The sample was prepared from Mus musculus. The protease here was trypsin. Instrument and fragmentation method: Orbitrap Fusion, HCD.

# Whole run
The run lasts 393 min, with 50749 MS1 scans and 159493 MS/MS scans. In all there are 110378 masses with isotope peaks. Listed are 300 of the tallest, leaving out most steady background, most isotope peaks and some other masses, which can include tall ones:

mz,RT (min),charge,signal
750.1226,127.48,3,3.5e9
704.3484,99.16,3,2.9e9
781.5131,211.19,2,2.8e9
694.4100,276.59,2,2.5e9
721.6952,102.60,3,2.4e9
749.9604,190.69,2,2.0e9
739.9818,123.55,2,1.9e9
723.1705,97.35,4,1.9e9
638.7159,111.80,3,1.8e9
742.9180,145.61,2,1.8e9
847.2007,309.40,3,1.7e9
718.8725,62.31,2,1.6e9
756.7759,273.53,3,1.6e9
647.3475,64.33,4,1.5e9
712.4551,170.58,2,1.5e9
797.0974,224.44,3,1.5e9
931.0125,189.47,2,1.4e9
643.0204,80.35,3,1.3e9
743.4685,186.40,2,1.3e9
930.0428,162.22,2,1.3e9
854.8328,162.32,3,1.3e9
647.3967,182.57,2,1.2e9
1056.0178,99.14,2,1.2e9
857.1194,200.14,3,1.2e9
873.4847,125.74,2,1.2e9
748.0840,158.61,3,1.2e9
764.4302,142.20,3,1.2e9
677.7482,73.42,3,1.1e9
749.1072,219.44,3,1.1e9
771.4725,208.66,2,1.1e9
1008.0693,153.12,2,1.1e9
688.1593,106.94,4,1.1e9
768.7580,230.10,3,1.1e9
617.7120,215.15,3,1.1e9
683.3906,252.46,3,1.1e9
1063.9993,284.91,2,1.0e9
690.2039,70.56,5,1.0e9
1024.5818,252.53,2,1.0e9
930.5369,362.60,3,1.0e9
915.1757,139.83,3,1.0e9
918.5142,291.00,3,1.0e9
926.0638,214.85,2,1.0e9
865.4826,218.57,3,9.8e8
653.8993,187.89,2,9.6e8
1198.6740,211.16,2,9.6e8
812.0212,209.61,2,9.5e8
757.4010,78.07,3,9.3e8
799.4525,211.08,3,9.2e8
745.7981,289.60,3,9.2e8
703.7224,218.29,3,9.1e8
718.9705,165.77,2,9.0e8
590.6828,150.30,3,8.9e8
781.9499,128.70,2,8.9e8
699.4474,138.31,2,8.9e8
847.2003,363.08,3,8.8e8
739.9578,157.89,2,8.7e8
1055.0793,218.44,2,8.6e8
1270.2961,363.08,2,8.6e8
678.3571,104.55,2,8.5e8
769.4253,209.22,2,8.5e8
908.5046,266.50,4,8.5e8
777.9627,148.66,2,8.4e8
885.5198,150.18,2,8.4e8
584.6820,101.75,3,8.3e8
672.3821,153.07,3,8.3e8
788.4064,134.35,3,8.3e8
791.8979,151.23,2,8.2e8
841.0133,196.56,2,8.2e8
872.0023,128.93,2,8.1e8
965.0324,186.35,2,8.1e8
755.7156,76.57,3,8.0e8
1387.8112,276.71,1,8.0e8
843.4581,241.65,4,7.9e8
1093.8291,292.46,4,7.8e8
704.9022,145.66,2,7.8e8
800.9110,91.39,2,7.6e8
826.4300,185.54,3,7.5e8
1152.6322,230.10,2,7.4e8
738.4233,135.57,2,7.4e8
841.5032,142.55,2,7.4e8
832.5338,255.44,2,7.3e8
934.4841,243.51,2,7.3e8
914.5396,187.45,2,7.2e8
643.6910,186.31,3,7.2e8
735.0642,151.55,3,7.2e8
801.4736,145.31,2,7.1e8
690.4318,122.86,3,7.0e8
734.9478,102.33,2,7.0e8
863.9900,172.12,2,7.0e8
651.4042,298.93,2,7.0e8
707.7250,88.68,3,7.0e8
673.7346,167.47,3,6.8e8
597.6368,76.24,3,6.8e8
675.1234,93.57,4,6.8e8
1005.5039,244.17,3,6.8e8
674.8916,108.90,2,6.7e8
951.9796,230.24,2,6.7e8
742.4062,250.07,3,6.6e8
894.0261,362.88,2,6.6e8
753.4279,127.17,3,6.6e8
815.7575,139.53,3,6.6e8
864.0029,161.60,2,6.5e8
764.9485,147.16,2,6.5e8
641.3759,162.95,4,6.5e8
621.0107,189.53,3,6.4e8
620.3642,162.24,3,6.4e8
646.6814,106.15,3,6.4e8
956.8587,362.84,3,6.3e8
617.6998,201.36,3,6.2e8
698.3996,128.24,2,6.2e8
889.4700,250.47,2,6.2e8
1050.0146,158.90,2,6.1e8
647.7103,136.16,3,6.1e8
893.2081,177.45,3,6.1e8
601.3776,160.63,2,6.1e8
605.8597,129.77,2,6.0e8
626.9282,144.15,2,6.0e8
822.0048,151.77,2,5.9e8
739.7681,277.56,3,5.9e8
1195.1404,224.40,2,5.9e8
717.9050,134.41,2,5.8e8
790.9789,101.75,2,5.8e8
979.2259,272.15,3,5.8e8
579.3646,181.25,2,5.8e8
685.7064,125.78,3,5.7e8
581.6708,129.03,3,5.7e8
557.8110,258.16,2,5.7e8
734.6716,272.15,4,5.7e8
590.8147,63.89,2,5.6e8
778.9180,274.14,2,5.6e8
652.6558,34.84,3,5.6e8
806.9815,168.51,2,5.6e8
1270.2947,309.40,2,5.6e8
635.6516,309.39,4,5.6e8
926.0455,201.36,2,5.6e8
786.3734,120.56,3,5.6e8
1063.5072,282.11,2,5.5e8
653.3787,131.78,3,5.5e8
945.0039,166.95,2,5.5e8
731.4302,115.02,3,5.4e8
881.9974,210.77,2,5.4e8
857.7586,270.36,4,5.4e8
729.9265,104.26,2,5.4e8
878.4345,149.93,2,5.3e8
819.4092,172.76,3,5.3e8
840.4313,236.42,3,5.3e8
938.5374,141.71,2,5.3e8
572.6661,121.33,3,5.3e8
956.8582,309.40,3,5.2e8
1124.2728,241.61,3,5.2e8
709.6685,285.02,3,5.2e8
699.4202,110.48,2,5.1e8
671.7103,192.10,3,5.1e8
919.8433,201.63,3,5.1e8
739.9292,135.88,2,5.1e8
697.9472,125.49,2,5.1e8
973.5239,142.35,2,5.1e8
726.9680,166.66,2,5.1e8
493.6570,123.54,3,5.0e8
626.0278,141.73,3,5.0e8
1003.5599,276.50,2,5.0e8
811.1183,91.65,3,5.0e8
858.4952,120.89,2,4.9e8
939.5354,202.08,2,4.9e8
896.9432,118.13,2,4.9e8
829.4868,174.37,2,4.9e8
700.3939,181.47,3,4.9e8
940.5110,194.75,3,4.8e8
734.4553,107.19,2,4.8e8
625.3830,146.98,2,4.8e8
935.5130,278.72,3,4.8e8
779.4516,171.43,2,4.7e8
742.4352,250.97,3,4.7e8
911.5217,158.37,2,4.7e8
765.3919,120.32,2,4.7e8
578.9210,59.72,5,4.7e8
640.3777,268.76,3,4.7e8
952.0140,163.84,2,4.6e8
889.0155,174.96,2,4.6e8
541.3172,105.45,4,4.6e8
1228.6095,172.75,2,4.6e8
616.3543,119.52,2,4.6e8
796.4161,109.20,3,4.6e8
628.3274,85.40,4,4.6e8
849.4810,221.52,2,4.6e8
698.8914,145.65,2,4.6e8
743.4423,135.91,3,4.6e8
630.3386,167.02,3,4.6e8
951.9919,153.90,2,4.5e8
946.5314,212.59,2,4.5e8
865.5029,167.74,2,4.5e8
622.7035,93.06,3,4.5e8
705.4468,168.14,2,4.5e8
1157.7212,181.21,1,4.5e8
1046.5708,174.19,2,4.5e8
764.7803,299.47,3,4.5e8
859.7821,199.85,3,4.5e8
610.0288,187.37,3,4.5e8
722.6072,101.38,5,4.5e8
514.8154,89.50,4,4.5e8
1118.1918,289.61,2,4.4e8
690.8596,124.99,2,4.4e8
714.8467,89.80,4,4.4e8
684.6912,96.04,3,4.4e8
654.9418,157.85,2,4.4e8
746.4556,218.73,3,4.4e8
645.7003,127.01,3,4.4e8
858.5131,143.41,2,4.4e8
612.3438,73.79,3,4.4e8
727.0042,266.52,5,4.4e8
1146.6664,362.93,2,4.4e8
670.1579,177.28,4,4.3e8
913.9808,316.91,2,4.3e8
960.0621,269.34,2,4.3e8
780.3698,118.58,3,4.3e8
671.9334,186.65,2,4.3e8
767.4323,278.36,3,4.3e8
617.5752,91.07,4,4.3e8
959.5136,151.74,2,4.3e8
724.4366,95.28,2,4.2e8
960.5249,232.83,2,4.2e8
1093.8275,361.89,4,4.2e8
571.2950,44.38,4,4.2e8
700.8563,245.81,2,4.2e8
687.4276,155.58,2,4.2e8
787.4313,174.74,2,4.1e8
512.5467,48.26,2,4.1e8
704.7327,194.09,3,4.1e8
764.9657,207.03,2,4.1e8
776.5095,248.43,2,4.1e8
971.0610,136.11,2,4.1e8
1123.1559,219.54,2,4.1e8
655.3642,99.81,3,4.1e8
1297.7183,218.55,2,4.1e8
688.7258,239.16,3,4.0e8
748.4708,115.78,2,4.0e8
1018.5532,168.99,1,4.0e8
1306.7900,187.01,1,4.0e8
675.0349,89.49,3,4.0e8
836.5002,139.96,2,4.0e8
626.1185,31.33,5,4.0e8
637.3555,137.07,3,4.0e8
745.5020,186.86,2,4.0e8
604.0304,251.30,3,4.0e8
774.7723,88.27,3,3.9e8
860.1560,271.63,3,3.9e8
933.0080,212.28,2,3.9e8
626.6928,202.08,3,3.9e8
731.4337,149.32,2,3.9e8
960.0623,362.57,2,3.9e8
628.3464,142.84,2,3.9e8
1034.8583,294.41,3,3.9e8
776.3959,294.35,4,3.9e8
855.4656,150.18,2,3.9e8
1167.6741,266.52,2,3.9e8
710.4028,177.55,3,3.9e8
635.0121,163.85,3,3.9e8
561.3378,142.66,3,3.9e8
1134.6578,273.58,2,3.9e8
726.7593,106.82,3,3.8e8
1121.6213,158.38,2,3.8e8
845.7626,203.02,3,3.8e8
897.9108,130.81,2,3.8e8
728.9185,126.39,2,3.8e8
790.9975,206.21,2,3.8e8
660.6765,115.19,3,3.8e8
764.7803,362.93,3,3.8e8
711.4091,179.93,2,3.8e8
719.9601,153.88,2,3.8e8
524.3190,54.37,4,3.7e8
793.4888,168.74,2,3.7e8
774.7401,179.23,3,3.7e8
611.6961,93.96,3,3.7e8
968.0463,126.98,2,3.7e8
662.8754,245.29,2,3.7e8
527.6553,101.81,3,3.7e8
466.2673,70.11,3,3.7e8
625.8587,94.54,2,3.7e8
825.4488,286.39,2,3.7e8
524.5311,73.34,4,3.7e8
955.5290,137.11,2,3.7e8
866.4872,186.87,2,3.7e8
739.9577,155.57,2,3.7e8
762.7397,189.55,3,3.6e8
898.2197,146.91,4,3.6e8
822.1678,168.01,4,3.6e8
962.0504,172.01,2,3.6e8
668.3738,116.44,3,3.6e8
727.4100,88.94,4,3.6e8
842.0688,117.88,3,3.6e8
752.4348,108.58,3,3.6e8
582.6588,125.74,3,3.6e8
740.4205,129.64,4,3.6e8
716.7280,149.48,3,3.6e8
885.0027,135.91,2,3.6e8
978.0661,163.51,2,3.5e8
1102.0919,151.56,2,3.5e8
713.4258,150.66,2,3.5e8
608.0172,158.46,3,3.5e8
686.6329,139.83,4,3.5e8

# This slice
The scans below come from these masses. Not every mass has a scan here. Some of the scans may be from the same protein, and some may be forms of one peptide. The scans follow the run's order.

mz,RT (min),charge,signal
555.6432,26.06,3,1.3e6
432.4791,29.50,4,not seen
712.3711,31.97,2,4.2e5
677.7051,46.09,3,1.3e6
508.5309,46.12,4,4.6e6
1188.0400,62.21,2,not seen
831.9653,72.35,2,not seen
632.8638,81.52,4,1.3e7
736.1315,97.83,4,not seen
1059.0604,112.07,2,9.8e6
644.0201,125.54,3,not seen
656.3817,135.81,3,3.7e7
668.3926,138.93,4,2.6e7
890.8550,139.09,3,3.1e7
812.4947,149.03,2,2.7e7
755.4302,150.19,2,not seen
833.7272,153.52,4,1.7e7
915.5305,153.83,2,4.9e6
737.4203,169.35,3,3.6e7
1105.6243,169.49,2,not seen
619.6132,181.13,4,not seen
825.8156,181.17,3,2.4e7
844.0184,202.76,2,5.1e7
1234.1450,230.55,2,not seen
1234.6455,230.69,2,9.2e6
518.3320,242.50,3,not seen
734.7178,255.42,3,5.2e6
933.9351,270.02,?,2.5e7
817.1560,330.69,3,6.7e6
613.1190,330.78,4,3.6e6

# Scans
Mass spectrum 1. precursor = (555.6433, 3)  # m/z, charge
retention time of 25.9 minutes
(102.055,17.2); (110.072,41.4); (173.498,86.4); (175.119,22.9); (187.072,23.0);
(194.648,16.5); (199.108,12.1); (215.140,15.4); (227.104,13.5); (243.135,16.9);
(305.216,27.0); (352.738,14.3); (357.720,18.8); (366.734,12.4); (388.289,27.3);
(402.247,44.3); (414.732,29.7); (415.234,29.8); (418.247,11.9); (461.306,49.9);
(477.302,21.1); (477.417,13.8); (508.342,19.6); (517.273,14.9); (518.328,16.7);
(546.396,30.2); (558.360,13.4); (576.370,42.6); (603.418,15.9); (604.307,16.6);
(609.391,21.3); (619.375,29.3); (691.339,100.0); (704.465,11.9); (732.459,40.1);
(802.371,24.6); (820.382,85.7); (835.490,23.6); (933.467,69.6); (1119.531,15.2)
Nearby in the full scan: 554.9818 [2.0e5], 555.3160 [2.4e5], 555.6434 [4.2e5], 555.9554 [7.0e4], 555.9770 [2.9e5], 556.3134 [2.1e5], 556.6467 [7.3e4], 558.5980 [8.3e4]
Proposed peptide: LK(+304.21)GELESSDQVR
Posterior probability: 0.99
Competing matches: none found
Annotated peaks: 175.12 y1+; 402.25 y3+; 517.27 y4+; 604.31 y5+; 691.34 y6+; 820.38 y7+; 933.47 y8+; 1119.53 y10+; 546.40 b2+; 603.42 b3+; 732.46 b4+; 366.73 b4++; 802.37 y7-H2O+; 704.47 a4+; 187.07 GE internal; 215.14 EL-CO internal; 243.14 EL internal; 619.38 K(+304.21)GE internal; 102.06 imm. E; 305.22 tag ion

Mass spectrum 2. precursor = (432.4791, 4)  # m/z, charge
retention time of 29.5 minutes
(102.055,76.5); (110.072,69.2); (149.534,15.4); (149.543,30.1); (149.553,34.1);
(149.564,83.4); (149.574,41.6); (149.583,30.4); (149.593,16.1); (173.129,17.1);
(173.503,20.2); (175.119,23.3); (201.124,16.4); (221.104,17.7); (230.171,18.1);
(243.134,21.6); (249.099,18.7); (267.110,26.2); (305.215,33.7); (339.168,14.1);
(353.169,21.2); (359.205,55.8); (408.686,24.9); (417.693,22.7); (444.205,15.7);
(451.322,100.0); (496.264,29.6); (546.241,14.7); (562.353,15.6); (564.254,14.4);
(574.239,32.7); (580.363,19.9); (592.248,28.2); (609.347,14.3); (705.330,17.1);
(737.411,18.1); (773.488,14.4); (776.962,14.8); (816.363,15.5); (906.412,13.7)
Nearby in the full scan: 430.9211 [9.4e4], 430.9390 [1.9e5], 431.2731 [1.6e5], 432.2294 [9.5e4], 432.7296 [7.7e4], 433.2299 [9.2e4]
Proposed peptide: EHTSHLEAELEK(+304.21)
Posterior probability: 0.99
Competing matches: none found
Annotated peaks: 451.32 y1+; 580.36 y2+; 267.11 b2+; 592.25 b5+; 705.33 b6+; 353.17 b6++; 417.69 b7++; 562.35 y2-H2O+; 249.10 b2-H2O+; 574.24 b5-H2O+; 816.36 b7-H2O+; 408.69 b7-H2O++; 444.21 b8-H2O++; 102.06 a1+; 564.25 a5+; 243.13 LE internal; 110.07 imm. H; 305.22 tag ion

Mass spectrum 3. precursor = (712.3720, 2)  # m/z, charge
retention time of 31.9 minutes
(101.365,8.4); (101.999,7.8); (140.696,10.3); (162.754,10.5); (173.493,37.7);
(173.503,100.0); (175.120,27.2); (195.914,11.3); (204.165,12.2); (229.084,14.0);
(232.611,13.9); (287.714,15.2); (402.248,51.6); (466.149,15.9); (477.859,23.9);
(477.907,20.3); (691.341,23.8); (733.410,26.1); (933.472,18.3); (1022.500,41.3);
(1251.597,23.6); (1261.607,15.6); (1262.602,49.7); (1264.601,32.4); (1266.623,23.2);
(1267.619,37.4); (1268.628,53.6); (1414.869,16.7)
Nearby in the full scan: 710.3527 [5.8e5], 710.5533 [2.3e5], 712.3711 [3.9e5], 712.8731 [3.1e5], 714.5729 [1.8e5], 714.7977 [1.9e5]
Against scan 1, this peptide measures about 241.18 Da lighter. Recurring here: that scan's y1+, y3+, y6+ and y8+.
Proposed peptide: (+304.21)-GELESSDQVR
Posterior probability: 0.70
Competing matches: none found
Annotated peaks: 175.12 y1+; 402.25 y3+; 691.34 y6+; 933.47 y8+; 733.41 b4+; 1022.50 b7+

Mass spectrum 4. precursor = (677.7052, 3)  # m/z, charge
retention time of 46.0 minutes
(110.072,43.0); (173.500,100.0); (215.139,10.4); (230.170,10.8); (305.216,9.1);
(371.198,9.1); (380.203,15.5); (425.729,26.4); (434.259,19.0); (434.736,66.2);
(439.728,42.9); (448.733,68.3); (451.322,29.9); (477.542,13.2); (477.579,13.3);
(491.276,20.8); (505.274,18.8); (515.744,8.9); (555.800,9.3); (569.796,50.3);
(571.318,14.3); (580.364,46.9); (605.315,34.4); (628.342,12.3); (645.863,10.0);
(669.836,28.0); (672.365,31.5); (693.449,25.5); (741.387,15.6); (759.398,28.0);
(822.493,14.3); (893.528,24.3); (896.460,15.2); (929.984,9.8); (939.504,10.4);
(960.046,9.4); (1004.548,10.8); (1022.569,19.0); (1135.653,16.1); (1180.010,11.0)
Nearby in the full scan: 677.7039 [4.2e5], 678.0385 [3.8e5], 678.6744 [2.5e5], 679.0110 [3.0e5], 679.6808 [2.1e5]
Compared with scan 2, this peptide measures about 304.21 Da heavier. The peaks in common include scan 2's y1+ and y2+. Moved by the same mass, divided by the ion's charge: that scan's b2+ to 571.32, b5+ to 896.46, b6++ to 505.27, b7++ to 569.80.
Proposed peptide: (+304.21)-EHTSHLEAELEK(+304.21)
Posterior probability: 0.99
Competing matches: none found
Annotated peaks: 451.32 y1+; 580.36 y2+; 693.45 y3+; 822.49 y4+; 893.53 y5+; 1022.57 y6+; 1135.65 y7+; 434.26 b1+; 571.32 b2+; 672.37 b3+; 759.40 b4+; 380.20 b4++; 896.46 b5+; 448.73 b5++; 505.27 b6++; 569.80 b7++; 605.32 b8++; 669.84 b9++; 741.39 b4-H2O+; 371.20 b4-H2O++; 439.73 b5-H2O++; 110.07 imm. H; 305.22 tag ion

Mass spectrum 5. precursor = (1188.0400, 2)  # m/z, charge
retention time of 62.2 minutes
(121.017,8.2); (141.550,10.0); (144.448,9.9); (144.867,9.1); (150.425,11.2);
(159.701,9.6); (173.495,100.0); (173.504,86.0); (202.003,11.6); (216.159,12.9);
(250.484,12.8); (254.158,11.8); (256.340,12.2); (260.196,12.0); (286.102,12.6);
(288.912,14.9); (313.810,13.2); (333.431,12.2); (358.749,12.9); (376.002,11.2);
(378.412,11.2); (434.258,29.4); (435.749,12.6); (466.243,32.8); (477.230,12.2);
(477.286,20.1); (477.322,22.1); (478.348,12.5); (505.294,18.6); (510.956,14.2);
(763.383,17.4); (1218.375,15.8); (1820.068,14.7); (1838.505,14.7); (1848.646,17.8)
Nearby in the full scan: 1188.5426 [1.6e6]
Proposed peptide: (+304.21)-EAEETQNSLQAEC(+57.02)DQYR
Posterior probability: 0.90
Competing matches: none found
Annotated peaks: 466.24 y3+; 434.26 b1+; 505.29 b2+; 763.38 b4+

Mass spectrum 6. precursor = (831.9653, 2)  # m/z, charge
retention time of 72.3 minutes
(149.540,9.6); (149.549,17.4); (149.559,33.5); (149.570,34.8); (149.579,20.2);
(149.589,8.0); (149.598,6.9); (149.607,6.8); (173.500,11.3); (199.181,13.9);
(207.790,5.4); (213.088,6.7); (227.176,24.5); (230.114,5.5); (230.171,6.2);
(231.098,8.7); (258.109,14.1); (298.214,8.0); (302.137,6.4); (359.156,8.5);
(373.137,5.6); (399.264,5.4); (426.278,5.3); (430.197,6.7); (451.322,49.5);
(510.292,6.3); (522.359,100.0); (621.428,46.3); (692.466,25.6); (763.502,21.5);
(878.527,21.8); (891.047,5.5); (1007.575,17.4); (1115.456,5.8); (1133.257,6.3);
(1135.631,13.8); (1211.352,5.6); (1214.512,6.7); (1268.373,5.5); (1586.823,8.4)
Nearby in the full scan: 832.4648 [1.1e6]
Proposed peptide: LLATEQEDAAVAK(+304.21)
Posterior probability: 0.99
Competing matches: none found
Annotated peaks: 451.32 y1+; 522.36 y2+; 621.43 y3+; 692.47 y4+; 763.50 y5+; 878.53 y6+; 1007.58 y7+; 1135.63 y8+; 227.18 b2+; 298.21 b3+; 399.26 b4+; 510.29 b5-H2O+; 199.18 a2+; 213.09 TE-H2O internal; 230.11 EQ-CO internal; 231.10 TE internal; 258.11 EQ internal; 302.14 ATE internal; 359.16 TEQ internal; 373.14 QED internal; 430.20 ATEQ internal

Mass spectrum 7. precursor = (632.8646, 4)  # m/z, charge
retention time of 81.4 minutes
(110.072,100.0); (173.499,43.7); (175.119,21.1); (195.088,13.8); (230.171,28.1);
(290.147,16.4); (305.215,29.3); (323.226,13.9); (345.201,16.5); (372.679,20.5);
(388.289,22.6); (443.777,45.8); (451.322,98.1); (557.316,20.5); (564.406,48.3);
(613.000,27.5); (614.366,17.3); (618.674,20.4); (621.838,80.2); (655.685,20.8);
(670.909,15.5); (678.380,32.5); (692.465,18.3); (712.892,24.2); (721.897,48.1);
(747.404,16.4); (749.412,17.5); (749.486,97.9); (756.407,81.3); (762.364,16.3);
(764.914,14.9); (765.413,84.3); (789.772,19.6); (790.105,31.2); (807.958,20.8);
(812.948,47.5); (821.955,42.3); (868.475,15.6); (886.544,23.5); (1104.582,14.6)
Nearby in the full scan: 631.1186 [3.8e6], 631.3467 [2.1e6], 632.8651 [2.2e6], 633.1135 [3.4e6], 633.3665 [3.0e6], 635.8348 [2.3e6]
Proposed peptide: (+304.21)-SK(+304.21)C(+57.02)EELSSLHGQLK(+304.21)
Posterior probability: 0.99
Competing matches: none found
Annotated peaks: 451.32 y1+; 564.41 y2+; 692.47 y3+; 749.49 y4+; 886.54 y5+; 443.78 y5++; 557.32 b4++; 621.84 b5++; 678.38 b6++; 721.90 b7++; 765.41 b8++; 821.96 b9++; 613.00 b11+++; 655.69 b12+++; 712.89 b7-H2O++; 756.41 b8-H2O++; 812.95 b9-H2O++; 195.09 HG internal; 110.07 imm. H; 305.22 tag ion

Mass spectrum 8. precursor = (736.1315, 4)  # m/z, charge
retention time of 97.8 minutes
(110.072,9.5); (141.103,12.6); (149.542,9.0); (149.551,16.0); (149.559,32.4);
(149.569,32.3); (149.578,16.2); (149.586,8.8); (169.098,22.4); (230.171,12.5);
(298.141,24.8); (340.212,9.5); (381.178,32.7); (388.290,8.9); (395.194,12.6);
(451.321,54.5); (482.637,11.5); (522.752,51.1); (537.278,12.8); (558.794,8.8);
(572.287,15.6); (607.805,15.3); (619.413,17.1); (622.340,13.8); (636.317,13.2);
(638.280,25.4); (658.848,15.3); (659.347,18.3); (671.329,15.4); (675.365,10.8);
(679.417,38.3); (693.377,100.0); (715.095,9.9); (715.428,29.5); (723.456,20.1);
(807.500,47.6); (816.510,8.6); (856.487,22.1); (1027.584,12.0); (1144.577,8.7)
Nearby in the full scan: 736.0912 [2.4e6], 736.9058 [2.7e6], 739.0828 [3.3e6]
Proposed peptide: (+304.21)-SHVEDGDVAGSPAVPPAEQDPMK(+304.21)
Posterior probability: 0.90
Competing matches: none found
Annotated peaks: 451.32 y1+; 679.42 y3+; 340.21 y3++; 658.85 y9++; 522.75 b7++; 572.29 b8++; 607.81 b9++; 636.32 b10++; 298.14 PAE internal; 395.19 PPAE internal; 638.28 PPAEQD internal; 110.07 imm. H; 659.35 y9++ M+1

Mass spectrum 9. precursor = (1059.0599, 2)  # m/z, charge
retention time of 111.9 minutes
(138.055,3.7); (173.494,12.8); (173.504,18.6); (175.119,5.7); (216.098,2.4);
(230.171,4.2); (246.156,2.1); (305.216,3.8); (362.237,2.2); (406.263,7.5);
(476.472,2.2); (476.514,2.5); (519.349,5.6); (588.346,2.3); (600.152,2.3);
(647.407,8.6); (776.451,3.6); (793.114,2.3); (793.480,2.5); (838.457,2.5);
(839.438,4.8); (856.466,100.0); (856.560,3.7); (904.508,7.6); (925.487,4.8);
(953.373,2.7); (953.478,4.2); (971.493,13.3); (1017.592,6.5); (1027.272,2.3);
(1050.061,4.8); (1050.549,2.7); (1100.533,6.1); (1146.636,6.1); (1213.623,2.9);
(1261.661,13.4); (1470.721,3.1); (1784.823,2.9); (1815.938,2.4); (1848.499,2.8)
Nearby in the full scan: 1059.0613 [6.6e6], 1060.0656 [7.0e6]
Proposed peptide: (+304.21)-TLQEQLEN(+0.98)GPNTQLAR
Posterior probability: 0.98
Competing matches: none found
Annotated peaks: 175.12 y1+; 246.16 y2+; 588.35 y5+; 856.47 y8+; 971.49 y9+; 1100.53 y10+; 1213.62 y11+; 1470.72 y13+; 406.26 b1+; 519.35 b2+; 647.41 b3+; 776.45 b4+; 904.51 b5+; 1017.59 b6+; 1146.64 b7+; 1261.66 b8+; 838.46 y8-H2O+; 839.44 y8-NH3+; 953.48 y9-H2O+; 1050.06 precursor-H2O++; 1050.55 precursor-NH3++; 216.10 NT internal; 305.22 tag ion

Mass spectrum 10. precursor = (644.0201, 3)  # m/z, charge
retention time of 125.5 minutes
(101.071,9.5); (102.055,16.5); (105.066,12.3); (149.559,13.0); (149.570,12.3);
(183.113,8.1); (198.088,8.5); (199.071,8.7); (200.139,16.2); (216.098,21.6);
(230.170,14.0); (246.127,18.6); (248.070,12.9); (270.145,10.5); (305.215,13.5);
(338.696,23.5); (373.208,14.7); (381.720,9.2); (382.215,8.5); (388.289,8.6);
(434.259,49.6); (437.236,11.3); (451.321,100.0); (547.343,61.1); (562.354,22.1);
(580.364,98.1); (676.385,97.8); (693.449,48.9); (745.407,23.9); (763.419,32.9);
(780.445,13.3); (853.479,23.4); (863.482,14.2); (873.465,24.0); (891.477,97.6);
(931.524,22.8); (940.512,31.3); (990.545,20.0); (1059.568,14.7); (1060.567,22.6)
Proposed peptide: (+304.21)-ELESQVSC(+57.02)LEK(+304.21)
Posterior probability: 0.99
Competing matches: none found
Annotated peaks: 451.32 y1+; 580.36 y2+; 693.45 y3+; 853.48 y4+; 940.51 y5+; 434.26 b1+; 547.34 b2+; 676.39 b3+; 763.42 b4+; 891.48 b5+; 990.55 b6+; 562.35 y2-H2O+; 745.41 b4-H2O+; 873.47 b5-H2O+; 1059.57 b7-H2O+; 863.48 a5+; 198.09 SQ-H2O internal; 216.10 SQ internal; 248.07 SC(+57.02) internal; 101.07 imm. Q; 102.06 imm. E; 305.22 tag ion

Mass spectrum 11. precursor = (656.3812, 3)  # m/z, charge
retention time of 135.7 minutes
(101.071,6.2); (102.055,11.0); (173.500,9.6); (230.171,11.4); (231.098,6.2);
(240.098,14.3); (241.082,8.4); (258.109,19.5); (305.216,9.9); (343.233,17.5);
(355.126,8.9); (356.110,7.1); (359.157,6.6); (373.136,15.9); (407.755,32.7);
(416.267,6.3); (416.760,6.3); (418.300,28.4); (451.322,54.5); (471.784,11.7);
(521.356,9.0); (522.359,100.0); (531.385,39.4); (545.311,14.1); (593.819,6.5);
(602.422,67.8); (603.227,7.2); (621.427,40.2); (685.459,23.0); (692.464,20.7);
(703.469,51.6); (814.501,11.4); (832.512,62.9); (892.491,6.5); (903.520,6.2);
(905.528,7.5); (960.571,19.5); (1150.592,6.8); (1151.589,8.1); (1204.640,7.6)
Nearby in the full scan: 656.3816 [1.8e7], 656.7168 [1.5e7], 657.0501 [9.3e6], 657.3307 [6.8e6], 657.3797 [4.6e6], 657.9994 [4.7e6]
Compared with scan 6, the neutral mass is about 304.21 Da heavier. The peaks in common include scan 6's y1+, y2+, y3+ and y4+. Shifted by that mass: that scan's b2+ to 531.39, b3+ to 602.42, b4+ to 703.47.
Proposed peptide: (+304.21)-LLATEQEDAAVAK(+304.21)
Posterior probability: 0.99
Competing matches: none found
Annotated peaks: 451.32 y1+; 522.36 y2+; 621.43 y3+; 692.46 y4+; 418.30 b1+; 531.39 b2+; 602.42 b3+; 703.47 b4+; 832.51 b5+; 960.57 b6+; 1204.64 b8+; 685.46 b4-H2O+; 814.50 b5-H2O+; 231.10 TE internal; 240.10 EQ-H2O internal; 258.11 EQ internal; 355.13 QED-H2O internal; 359.16 TEQ internal; 373.14 QED internal; 101.07 imm. Q; 102.06 imm. E; 305.22 tag ion

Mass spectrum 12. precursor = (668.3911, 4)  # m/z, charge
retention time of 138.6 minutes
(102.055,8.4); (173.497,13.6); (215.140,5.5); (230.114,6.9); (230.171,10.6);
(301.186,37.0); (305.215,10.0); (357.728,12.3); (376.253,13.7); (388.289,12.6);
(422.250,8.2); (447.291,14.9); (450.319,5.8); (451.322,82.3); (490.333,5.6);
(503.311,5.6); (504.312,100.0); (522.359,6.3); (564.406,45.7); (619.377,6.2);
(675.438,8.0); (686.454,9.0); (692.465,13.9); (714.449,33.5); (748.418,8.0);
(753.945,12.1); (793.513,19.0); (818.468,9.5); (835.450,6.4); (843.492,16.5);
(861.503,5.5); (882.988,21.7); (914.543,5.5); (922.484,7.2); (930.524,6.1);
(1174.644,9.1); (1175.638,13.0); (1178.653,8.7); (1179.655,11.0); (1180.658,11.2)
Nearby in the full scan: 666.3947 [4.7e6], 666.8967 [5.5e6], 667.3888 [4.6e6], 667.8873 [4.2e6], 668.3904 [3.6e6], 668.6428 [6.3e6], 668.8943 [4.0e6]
Proposed peptide: (+304.21)-AAGPLESSGK(+304.21)EEITQLK(+304.21)
Posterior probability: 0.99
Competing matches: none found
Annotated peaks: 451.32 y1+; 564.41 y2+; 692.47 y3+; 793.51 y4+; 914.54 y11++; 376.25 b1+; 447.29 b2+; 504.31 b3+; 714.45 b5+; 843.49 b6+; 930.52 b7+; 753.95 b10++; 818.47 b11++; 882.99 b12++; 675.44 y3-NH3+; 686.45 a5+; 215.14 IT internal; 230.11 TQ internal; 490.33 GK(+304.21) internal; 619.38 GK(+304.21)E internal; 748.42 GK(+304.21)EE internal; 102.06 imm. E; 305.22 tag ion

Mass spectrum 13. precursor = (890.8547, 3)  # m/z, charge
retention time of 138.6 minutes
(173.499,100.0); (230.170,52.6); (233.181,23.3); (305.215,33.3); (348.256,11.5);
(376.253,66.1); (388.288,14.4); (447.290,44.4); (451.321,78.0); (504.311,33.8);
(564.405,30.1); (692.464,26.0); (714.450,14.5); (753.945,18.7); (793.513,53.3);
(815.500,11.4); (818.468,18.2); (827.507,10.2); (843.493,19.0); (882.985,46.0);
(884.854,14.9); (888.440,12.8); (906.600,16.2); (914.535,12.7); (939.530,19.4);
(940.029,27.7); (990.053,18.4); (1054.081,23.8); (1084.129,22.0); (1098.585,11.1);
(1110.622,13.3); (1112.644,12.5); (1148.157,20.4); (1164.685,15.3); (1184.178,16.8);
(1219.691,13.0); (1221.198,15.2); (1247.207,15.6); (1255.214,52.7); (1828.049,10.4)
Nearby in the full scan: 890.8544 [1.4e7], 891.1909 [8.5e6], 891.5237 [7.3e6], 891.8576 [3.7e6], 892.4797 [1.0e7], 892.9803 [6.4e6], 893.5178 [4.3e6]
The same neutral mass as scan 12, in a different charge state and at about the same time. Shared peaks include that scan's b10++, b11++, b12++, y1+, y2+, y3+, y4+ and y11++.
Proposed peptide: (+304.21)-AAGPLESSGK(+304.21)EEITQLK(+304.21)
Posterior probability: 0.99
Competing matches: none found
Annotated peaks: 451.32 y1+; 564.41 y2+; 692.46 y3+; 793.51 y4+; 906.60 y5+; 1164.69 y7+; 827.51 y9++; 914.54 y11++; 1084.13 y14++; 1112.64 y15++; 1148.16 y16++; 376.25 b1+; 447.29 b2+; 504.31 b3+; 714.45 b5+; 843.49 b6+; 753.95 b10++; 818.47 b11++; 882.99 b12++; 939.53 b13++; 990.05 b14++; 1054.08 b15++; 1110.62 b16++; 348.26 a1+; 815.50 a6+; 884.85 precursor-H2O+++; 305.22 tag ion; 940.03 b13++ M+1

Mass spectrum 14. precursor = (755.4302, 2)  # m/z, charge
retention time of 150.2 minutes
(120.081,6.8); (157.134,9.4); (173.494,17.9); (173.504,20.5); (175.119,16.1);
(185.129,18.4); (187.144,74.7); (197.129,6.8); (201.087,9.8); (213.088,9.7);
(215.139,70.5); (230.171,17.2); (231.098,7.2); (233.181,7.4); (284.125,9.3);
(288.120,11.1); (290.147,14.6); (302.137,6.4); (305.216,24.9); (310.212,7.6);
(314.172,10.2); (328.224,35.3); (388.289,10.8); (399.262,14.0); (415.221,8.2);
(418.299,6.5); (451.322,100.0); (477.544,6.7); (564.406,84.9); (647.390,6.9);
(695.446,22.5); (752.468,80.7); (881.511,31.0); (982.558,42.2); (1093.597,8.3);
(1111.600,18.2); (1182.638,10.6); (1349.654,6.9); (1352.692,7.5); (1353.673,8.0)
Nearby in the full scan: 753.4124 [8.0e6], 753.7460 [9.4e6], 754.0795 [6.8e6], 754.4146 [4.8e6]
Proposed peptide: TILAETEGMLK(+304.21)
Posterior probability: 0.99
Competing matches: none found
Annotated peaks: 451.32 y1+; 564.41 y2+; 695.45 y3+; 752.47 y4+; 881.51 y5+; 982.56 y6+; 1111.60 y7+; 1182.64 y8+; 215.14 b2+; 328.22 b3+; 399.26 b4+; 1093.60 y7-H2O+; 197.13 b2-H2O+; 310.21 b3-H2O+; 187.14 a2+; 157.13 LA-CO internal; 185.13 LA internal; 201.09 AE internal; 213.09 ET-H2O internal; 231.10 ET internal; 284.13 AET-H2O internal; 288.12 TEG internal; 302.14 AET internal; 314.17 LAE internal; 415.22 LAET internal; 305.22 tag ion

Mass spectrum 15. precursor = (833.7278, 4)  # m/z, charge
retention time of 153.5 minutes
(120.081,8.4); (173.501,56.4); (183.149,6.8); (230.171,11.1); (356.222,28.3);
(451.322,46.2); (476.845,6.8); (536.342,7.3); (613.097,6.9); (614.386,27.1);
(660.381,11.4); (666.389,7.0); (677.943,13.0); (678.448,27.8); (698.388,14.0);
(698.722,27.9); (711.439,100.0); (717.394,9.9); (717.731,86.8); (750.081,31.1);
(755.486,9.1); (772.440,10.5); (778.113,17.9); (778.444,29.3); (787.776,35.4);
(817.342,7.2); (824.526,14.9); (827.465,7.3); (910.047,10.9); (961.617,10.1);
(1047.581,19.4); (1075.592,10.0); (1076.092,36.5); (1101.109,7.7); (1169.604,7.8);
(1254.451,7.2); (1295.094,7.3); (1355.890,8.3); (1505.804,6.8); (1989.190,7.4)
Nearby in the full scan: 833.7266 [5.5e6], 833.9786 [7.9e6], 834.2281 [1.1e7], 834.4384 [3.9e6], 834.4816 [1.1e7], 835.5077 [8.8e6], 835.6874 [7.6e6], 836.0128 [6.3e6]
Proposed peptide: (+304.21)-K(+304.21)K(+304.21)GEPGPPDC(+57.02)DGPLFLPYK(+304.21)
Posterior probability: 0.99
Competing matches: none found
Annotated peaks: 451.32 y1+; 614.39 y2+; 711.44 y3+; 356.22 y3++; 824.53 y4+; 1355.89 b4+; 678.45 b4++; 755.49 b6++; 536.34 b7+++; 910.05 b9++; 660.38 b10+++; 1047.58 b11++; 698.72 b11+++; 1076.09 b12++; 717.73 b12+++; 750.08 b13+++; 787.78 b14+++; 120.08 imm. F

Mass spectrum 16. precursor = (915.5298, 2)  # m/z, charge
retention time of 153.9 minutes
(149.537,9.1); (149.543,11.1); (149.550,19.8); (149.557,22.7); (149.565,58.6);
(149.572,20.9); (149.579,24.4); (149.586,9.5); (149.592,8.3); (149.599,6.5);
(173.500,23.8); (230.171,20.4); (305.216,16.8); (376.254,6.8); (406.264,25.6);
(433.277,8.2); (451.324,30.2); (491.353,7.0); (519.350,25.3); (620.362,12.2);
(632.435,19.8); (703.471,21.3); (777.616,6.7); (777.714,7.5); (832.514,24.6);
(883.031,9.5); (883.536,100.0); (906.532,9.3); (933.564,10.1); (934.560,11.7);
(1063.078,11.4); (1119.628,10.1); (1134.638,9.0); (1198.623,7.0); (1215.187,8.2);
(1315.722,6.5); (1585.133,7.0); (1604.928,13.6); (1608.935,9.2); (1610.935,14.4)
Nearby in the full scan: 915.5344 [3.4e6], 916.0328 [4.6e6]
Proposed peptide: (+304.21)-TILAETEGM(+15.99)LK(+304.21)
Posterior probability: 0.99
Competing matches: none found
Annotated peaks: 451.32 y1+; 406.26 b1+; 519.35 b2+; 632.44 b3+; 703.47 b4+; 832.51 b5+; 933.56 b6+; 1119.63 b8+; 934.56 y6-CH4SO+; 1134.64 y8-CH4SO+; 491.35 a2+; 883.54 precursor-CH4SO++; 906.53 precursor-H2O++; 305.22 tag ion

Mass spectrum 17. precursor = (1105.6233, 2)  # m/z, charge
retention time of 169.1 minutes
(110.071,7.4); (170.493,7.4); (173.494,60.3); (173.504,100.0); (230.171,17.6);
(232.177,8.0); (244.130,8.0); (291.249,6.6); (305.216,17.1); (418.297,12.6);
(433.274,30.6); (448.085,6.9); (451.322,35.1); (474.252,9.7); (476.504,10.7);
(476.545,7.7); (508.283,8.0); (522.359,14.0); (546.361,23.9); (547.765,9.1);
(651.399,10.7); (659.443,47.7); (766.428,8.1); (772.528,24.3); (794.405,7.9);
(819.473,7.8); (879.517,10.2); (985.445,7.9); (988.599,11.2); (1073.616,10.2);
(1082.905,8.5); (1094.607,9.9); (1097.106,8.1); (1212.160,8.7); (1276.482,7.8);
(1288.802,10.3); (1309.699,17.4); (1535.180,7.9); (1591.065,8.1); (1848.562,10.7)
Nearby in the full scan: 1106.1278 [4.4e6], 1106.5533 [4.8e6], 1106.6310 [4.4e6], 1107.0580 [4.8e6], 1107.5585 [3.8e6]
Proposed peptide: (+304.21)-QLLLESQSQLDEAK(+304.21)
Posterior probability: 0.90
Competing matches: none found
Annotated peaks: 451.32 y1+; 522.36 y2+; 651.40 y3+; 766.43 y4+; 879.52 y5+; 1094.61 y7+; 1309.70 y9+; 433.27 b1+; 546.36 b2+; 659.44 b3+; 772.53 b4+; 988.60 b6+; 305.22 tag ion

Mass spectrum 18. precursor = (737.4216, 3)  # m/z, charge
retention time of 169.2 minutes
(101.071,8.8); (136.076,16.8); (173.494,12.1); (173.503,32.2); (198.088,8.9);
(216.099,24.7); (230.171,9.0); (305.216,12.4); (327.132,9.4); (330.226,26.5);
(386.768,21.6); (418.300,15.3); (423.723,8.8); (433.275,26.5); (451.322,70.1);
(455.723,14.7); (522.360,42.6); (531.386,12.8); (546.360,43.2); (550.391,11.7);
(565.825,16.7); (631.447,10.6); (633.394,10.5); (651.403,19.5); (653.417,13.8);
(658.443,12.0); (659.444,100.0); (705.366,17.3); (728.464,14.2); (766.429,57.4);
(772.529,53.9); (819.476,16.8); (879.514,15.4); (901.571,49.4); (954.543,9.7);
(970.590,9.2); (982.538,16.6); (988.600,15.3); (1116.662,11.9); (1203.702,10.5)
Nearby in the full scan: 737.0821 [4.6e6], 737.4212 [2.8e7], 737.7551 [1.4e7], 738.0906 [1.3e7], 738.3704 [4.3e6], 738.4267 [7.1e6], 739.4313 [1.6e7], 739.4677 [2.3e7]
Same neutral mass as scan 17, in a different charge state and at about the same time. Shared peaks include scan 17's b3+, b4+, b6+, y1+, y2+, y3+, y4+ and y5+.
Proposed peptide: (+304.21)-QLLLESQSQLDEAK(+304.21)
Posterior probability: 0.99
Competing matches: none found
Annotated peaks: 451.32 y1+; 522.36 y2+; 651.40 y3+; 766.43 y4+; 879.51 y5+; 433.28 b1+; 546.36 b2+; 659.44 b3+; 772.53 b4+; 901.57 b5+; 988.60 b6+; 1116.66 b7+; 1203.70 b8+; 633.39 y3-H2O+; 970.59 b6-H2O+; 631.45 a3+; 198.09 SQ-H2O internal; 216.10 SQ internal; 101.07 imm. Q; 305.22 tag ion

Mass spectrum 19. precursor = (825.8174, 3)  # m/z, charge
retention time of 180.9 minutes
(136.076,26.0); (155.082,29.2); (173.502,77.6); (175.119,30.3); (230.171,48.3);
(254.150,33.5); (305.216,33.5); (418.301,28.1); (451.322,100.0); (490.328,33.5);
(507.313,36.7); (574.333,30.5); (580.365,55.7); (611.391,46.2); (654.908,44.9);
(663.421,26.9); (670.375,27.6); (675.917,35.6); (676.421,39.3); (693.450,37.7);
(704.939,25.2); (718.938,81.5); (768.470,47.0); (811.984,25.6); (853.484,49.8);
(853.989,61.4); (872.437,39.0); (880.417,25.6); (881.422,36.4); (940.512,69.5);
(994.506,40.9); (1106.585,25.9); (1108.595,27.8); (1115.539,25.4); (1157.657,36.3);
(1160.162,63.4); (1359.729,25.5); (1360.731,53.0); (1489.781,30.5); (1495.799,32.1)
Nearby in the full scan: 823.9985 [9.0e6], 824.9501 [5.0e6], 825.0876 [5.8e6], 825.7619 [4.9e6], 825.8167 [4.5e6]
Against scan 10, this peptide measures about 545.39 Da heavier. Recurring here: scan 10's y1+, y2+, y3+, y4+ and y5+.
Proposed peptide: (+304.21)-LK(+304.21)ELESQVSC(+57.02)LEK(+304.21)
Posterior probability: 0.99
Competing matches: none found
Annotated peaks: 451.32 y1+; 580.37 y2+; 693.45 y3+; 853.48 y4+; 940.51 y5+; 418.30 b1+; 490.33 b3++; 611.39 b5++; 654.91 b6++; 718.94 b7++; 768.47 b8++; 811.98 b9++; 676.42 y3-NH3+; 305.22 tag ion

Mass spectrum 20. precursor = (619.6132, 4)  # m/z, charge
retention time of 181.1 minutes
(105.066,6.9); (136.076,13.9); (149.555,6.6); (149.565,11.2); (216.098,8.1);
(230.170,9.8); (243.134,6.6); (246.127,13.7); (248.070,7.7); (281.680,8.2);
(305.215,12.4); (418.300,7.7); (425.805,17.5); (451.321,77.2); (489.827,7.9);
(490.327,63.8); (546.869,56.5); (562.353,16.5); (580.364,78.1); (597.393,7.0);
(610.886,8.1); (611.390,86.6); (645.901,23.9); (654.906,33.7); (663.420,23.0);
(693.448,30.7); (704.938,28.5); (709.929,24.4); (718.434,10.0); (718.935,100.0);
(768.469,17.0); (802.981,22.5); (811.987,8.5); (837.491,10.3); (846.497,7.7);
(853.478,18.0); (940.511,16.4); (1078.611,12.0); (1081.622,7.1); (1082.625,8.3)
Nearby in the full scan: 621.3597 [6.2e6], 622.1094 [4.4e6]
The same neutral mass as scan 19, at another charge and at about the same time. Recurring here: that scan's b7++, b8++, b9++, y1+, y2+, y3+, y4+ and y5+.
Proposed peptide: (+304.21)-LK(+304.21)ELESQVSC(+57.02)LEK(+304.21)
Posterior probability: 0.99
Competing matches: none found
Annotated peaks: 451.32 y1+; 580.36 y2+; 693.45 y3+; 853.48 y4+; 940.51 y5+; 418.30 b1+; 425.81 b2++; 490.33 b3++; 546.87 b4++; 611.39 b5++; 654.91 b6++; 718.94 b7++; 768.47 b8++; 811.99 b9++; 562.35 y2-H2O+; 281.68 y2-H2O++; 645.90 b6-H2O++; 709.93 b7-H2O++; 802.98 b9-H2O++; 216.10 SQ internal; 243.13 EL internal; 248.07 SC(+57.02) internal; 305.22 tag ion

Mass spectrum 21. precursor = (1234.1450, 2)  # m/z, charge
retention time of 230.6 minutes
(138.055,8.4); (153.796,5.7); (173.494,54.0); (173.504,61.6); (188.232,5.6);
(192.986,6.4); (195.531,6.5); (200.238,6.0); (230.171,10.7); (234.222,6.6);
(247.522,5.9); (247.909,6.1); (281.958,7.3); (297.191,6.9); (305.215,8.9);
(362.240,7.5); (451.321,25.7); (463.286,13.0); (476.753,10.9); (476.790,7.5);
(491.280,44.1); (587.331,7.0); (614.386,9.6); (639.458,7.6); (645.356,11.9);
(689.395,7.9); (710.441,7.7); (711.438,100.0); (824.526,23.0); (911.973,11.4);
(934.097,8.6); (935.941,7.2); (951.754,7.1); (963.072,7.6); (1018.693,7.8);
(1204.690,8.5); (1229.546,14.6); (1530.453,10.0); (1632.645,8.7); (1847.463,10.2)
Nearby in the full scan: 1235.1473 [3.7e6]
Against scan 15, the neutral mass is about 864.61 Da lighter. The peaks in common include scan 15's y1+, y2+, y3+ and y4+. Shifted by that mass: scan 15's b4+ to 491.28 (b2+ here).
Proposed peptide: (+304.21)-GEPGPPDC(+57.02)DGPLFLPYK(+304.21)
Posterior probability: 0.99
Competing matches: none found
Annotated peaks: 451.32 y1+; 614.39 y2+; 711.44 y3+; 824.53 y4+; 911.97 y13++; 362.24 b1+; 491.28 b2+; 645.36 b4+; 1229.55 b9+; 463.29 a2+; 305.22 tag ion

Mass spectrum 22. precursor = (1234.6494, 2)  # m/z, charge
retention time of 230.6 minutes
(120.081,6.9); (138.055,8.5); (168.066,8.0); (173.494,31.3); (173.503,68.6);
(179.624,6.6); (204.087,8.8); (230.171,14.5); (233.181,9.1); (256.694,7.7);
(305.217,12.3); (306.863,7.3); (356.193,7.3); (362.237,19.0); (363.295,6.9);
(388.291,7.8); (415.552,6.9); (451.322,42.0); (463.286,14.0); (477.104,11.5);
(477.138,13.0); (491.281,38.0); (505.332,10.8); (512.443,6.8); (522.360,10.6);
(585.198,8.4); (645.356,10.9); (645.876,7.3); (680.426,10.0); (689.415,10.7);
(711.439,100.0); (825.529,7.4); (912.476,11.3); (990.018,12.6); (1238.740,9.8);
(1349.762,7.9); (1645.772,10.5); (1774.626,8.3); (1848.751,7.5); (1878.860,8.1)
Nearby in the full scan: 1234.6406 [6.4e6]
Proposed peptide: (+304.21)-GEPGPPDC(+57.02)DGPLFLPYK(+304.21) via the M+1 peak
Posterior probability: 0.80
Competing matches: none found
Annotated peaks: 451.32 y1+; 711.44 y3+; 1238.74 y8+; 362.24 b1+; 491.28 b2+; 645.36 b4+; 463.29 a2+; 585.20 PPDC(+57.02)D internal; 120.08 imm. F; 305.22 tag ion

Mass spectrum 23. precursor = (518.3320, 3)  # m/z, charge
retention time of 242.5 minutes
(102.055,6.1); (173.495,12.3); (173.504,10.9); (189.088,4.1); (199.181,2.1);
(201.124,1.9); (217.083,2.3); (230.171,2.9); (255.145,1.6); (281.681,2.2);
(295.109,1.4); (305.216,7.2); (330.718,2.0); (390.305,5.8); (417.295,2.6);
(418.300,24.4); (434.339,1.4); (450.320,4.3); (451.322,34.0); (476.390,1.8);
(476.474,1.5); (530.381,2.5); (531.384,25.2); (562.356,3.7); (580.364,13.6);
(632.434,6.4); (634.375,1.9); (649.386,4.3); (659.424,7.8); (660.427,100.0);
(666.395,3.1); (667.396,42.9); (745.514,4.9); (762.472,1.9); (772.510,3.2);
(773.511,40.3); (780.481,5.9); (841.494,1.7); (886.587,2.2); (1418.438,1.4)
Proposed peptide: (+304.21)-LIEILSEK(+304.21)
Posterior probability: 0.99
Competing matches: none found
Annotated peaks: 451.32 y1+; 580.36 y2+; 667.40 y3+; 780.48 y4+; 418.30 b1+; 531.38 b2+; 660.43 b3+; 773.51 b4+; 886.59 b5+; 562.36 y2-H2O+; 281.68 y2-H2O++; 649.39 y3-H2O+; 762.47 y4-H2O+; 390.31 a1+; 632.43 a3+; 745.51 a4+; 189.09 SE-CO internal; 201.12 LS internal; 217.08 SE internal; 102.06 imm. E; 305.22 tag ion

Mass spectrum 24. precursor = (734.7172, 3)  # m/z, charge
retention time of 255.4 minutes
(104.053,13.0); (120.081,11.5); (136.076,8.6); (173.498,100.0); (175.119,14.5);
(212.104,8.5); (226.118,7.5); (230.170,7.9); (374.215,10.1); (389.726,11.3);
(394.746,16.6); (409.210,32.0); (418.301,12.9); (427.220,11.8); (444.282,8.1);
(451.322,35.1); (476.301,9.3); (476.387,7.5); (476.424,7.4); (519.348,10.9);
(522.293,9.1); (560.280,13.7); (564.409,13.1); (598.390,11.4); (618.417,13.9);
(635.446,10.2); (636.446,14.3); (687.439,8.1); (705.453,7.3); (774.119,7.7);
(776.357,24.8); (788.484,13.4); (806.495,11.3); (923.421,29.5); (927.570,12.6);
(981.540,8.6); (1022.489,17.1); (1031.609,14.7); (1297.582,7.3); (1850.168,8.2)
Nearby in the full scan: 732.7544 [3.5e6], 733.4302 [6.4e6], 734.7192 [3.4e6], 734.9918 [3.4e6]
Proposed peptide: (+304.21)-TLVSTVGSMVFSEGEAQR
Posterior probability: 0.98
Competing matches: none found
Annotated peaks: 175.12 y1+; 374.22 y3+; 560.28 y5+; 776.36 y7+; 923.42 y8+; 1022.49 y9+; 1297.58 y12+; 519.35 b2+; 618.42 b3+; 705.45 b4+; 806.50 b5+; 687.44 b4-H2O+; 788.48 b5-H2O+; 1031.61 b8-H2O+; 104.05 imm. M; 120.08 imm. F

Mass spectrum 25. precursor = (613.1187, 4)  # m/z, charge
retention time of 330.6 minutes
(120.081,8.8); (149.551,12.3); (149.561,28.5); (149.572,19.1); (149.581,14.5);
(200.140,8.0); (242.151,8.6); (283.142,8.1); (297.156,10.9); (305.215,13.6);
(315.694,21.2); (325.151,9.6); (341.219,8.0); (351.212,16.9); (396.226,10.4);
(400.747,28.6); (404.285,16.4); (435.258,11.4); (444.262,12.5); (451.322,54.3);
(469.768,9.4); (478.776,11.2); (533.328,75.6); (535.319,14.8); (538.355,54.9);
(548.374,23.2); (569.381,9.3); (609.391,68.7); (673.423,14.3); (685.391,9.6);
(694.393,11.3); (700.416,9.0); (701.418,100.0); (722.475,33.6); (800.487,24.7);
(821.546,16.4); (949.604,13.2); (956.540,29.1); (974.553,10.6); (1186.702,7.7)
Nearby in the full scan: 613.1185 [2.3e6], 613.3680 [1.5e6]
Proposed peptide: (+304.21)-VEPAVSSIVNSIQVLASK(+304.21)
Posterior probability: 0.99
Competing matches: none found
Annotated peaks: 451.32 y1+; 538.36 y2+; 609.39 y3+; 722.48 y4+; 821.55 y5+; 949.60 y6+; 404.29 b1+; 533.33 b2+; 701.42 b4+; 800.49 b5+; 974.55 b7+; 1186.70 b9+; 956.54 b7-H2O+; 673.42 a4+; 242.15 IQ internal; 341.22 IQV internal; 305.22 tag ion

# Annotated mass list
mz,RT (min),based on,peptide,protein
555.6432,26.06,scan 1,LK(+304.21)GELESSDQVR,Rrbp1
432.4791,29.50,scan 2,EHTSHLEAELEK(+304.21),Rrbp1
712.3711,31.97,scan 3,(+304.21)-GELESSDQVR (uncertain),"Rrbp1, if the peptide is right"
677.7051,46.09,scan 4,(+304.21)-EHTSHLEAELEK(+304.21),Rrbp1
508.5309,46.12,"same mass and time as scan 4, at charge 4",(+304.21)-EHTSHLEAELEK(+304.21),Rrbp1
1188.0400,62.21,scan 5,(+304.21)-EAEETQNSLQAEC(+57.02)DQYR,Rrbp1
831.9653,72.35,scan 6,LLATEQEDAAVAK(+304.21),Rrbp1
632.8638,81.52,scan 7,(+304.21)-SK(+304.21)C(+57.02)EELSSLHGQLK(+304.21),Rrbp1
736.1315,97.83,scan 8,(+304.21)-SHVEDGDVAGSPAVPPAEQDPMK(+304.21),Rrbp1
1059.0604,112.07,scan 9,(+304.21)-TLQEQLEN(+0.98)GPNTQLAR,Rrbp1
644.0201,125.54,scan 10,(+304.21)-ELESQVSC(+57.02)LEK(+304.21),Rrbp1
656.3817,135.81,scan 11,(+304.21)-LLATEQEDAAVAK(+304.21),Rrbp1
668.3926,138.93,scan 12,(+304.21)-AAGPLESSGK(+304.21)EEITQLK(+304.21),Rrbp1
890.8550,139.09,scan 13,(+304.21)-AAGPLESSGK(+304.21)EEITQLK(+304.21),Rrbp1
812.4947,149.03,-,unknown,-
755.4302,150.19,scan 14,TILAETEGMLK(+304.21),Rrbp1
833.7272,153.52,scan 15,(+304.21)-K(+304.21)K(+304.21)GEPGPPDC(+57.02)DGPLFLPYK(+304.21),Rrbp1
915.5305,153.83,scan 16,(+304.21)-TILAETEGM(+15.99)LK(+304.21),Rrbp1
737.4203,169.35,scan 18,(+304.21)-QLLLESQSQLDEAK(+304.21),Rrbp1
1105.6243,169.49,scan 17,(+304.21)-QLLLESQSQLDEAK(+304.21),Rrbp1
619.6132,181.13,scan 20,(+304.21)-LK(+304.21)ELESQVSC(+57.02)LEK(+304.21),Rrbp1
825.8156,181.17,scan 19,(+304.21)-LK(+304.21)ELESQVSC(+57.02)LEK(+304.21),Rrbp1
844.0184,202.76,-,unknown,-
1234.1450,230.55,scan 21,(+304.21)-GEPGPPDC(+57.02)DGPLFLPYK(+304.21),Rrbp1
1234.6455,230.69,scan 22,(+304.21)-GEPGPPDC(+57.02)DGPLFLPYK(+304.21) via the M+1 peak (uncertain),"Rrbp1, if the peptide is right"
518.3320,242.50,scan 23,(+304.21)-LIEILSEK(+304.21),Rrbp1
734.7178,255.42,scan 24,(+304.21)-TLVSTVGSMVFSEGEAQR,Rrbp1
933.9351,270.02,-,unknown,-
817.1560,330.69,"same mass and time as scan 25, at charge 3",(+304.21)-VEPAVSSIVNSIQVLASK(+304.21),Rrbp1
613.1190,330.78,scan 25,(+304.21)-VEPAVSSIVNSIQVLASK(+304.21),Rrbp1

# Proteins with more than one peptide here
- Scans 1, 2, 4, 5, 6, 7, 8, 9, 10, 11, 12, 13, 14, 15, 16, 17, 18, 19, 20, 21, 23, 24 and 25: 17 peptides of Ribosome-binding protein 1 (Rrbp1, Q99PL5). These scans cover residues 149-166, 836-880, 911-923, 985-1000, 1134-1147, 1189-1201, 1315-1342, 1383-1406, 1427-1440, 1462-1484 and 1529-1545 of its 1605 residues. Scans 3 and 22 may belong here too.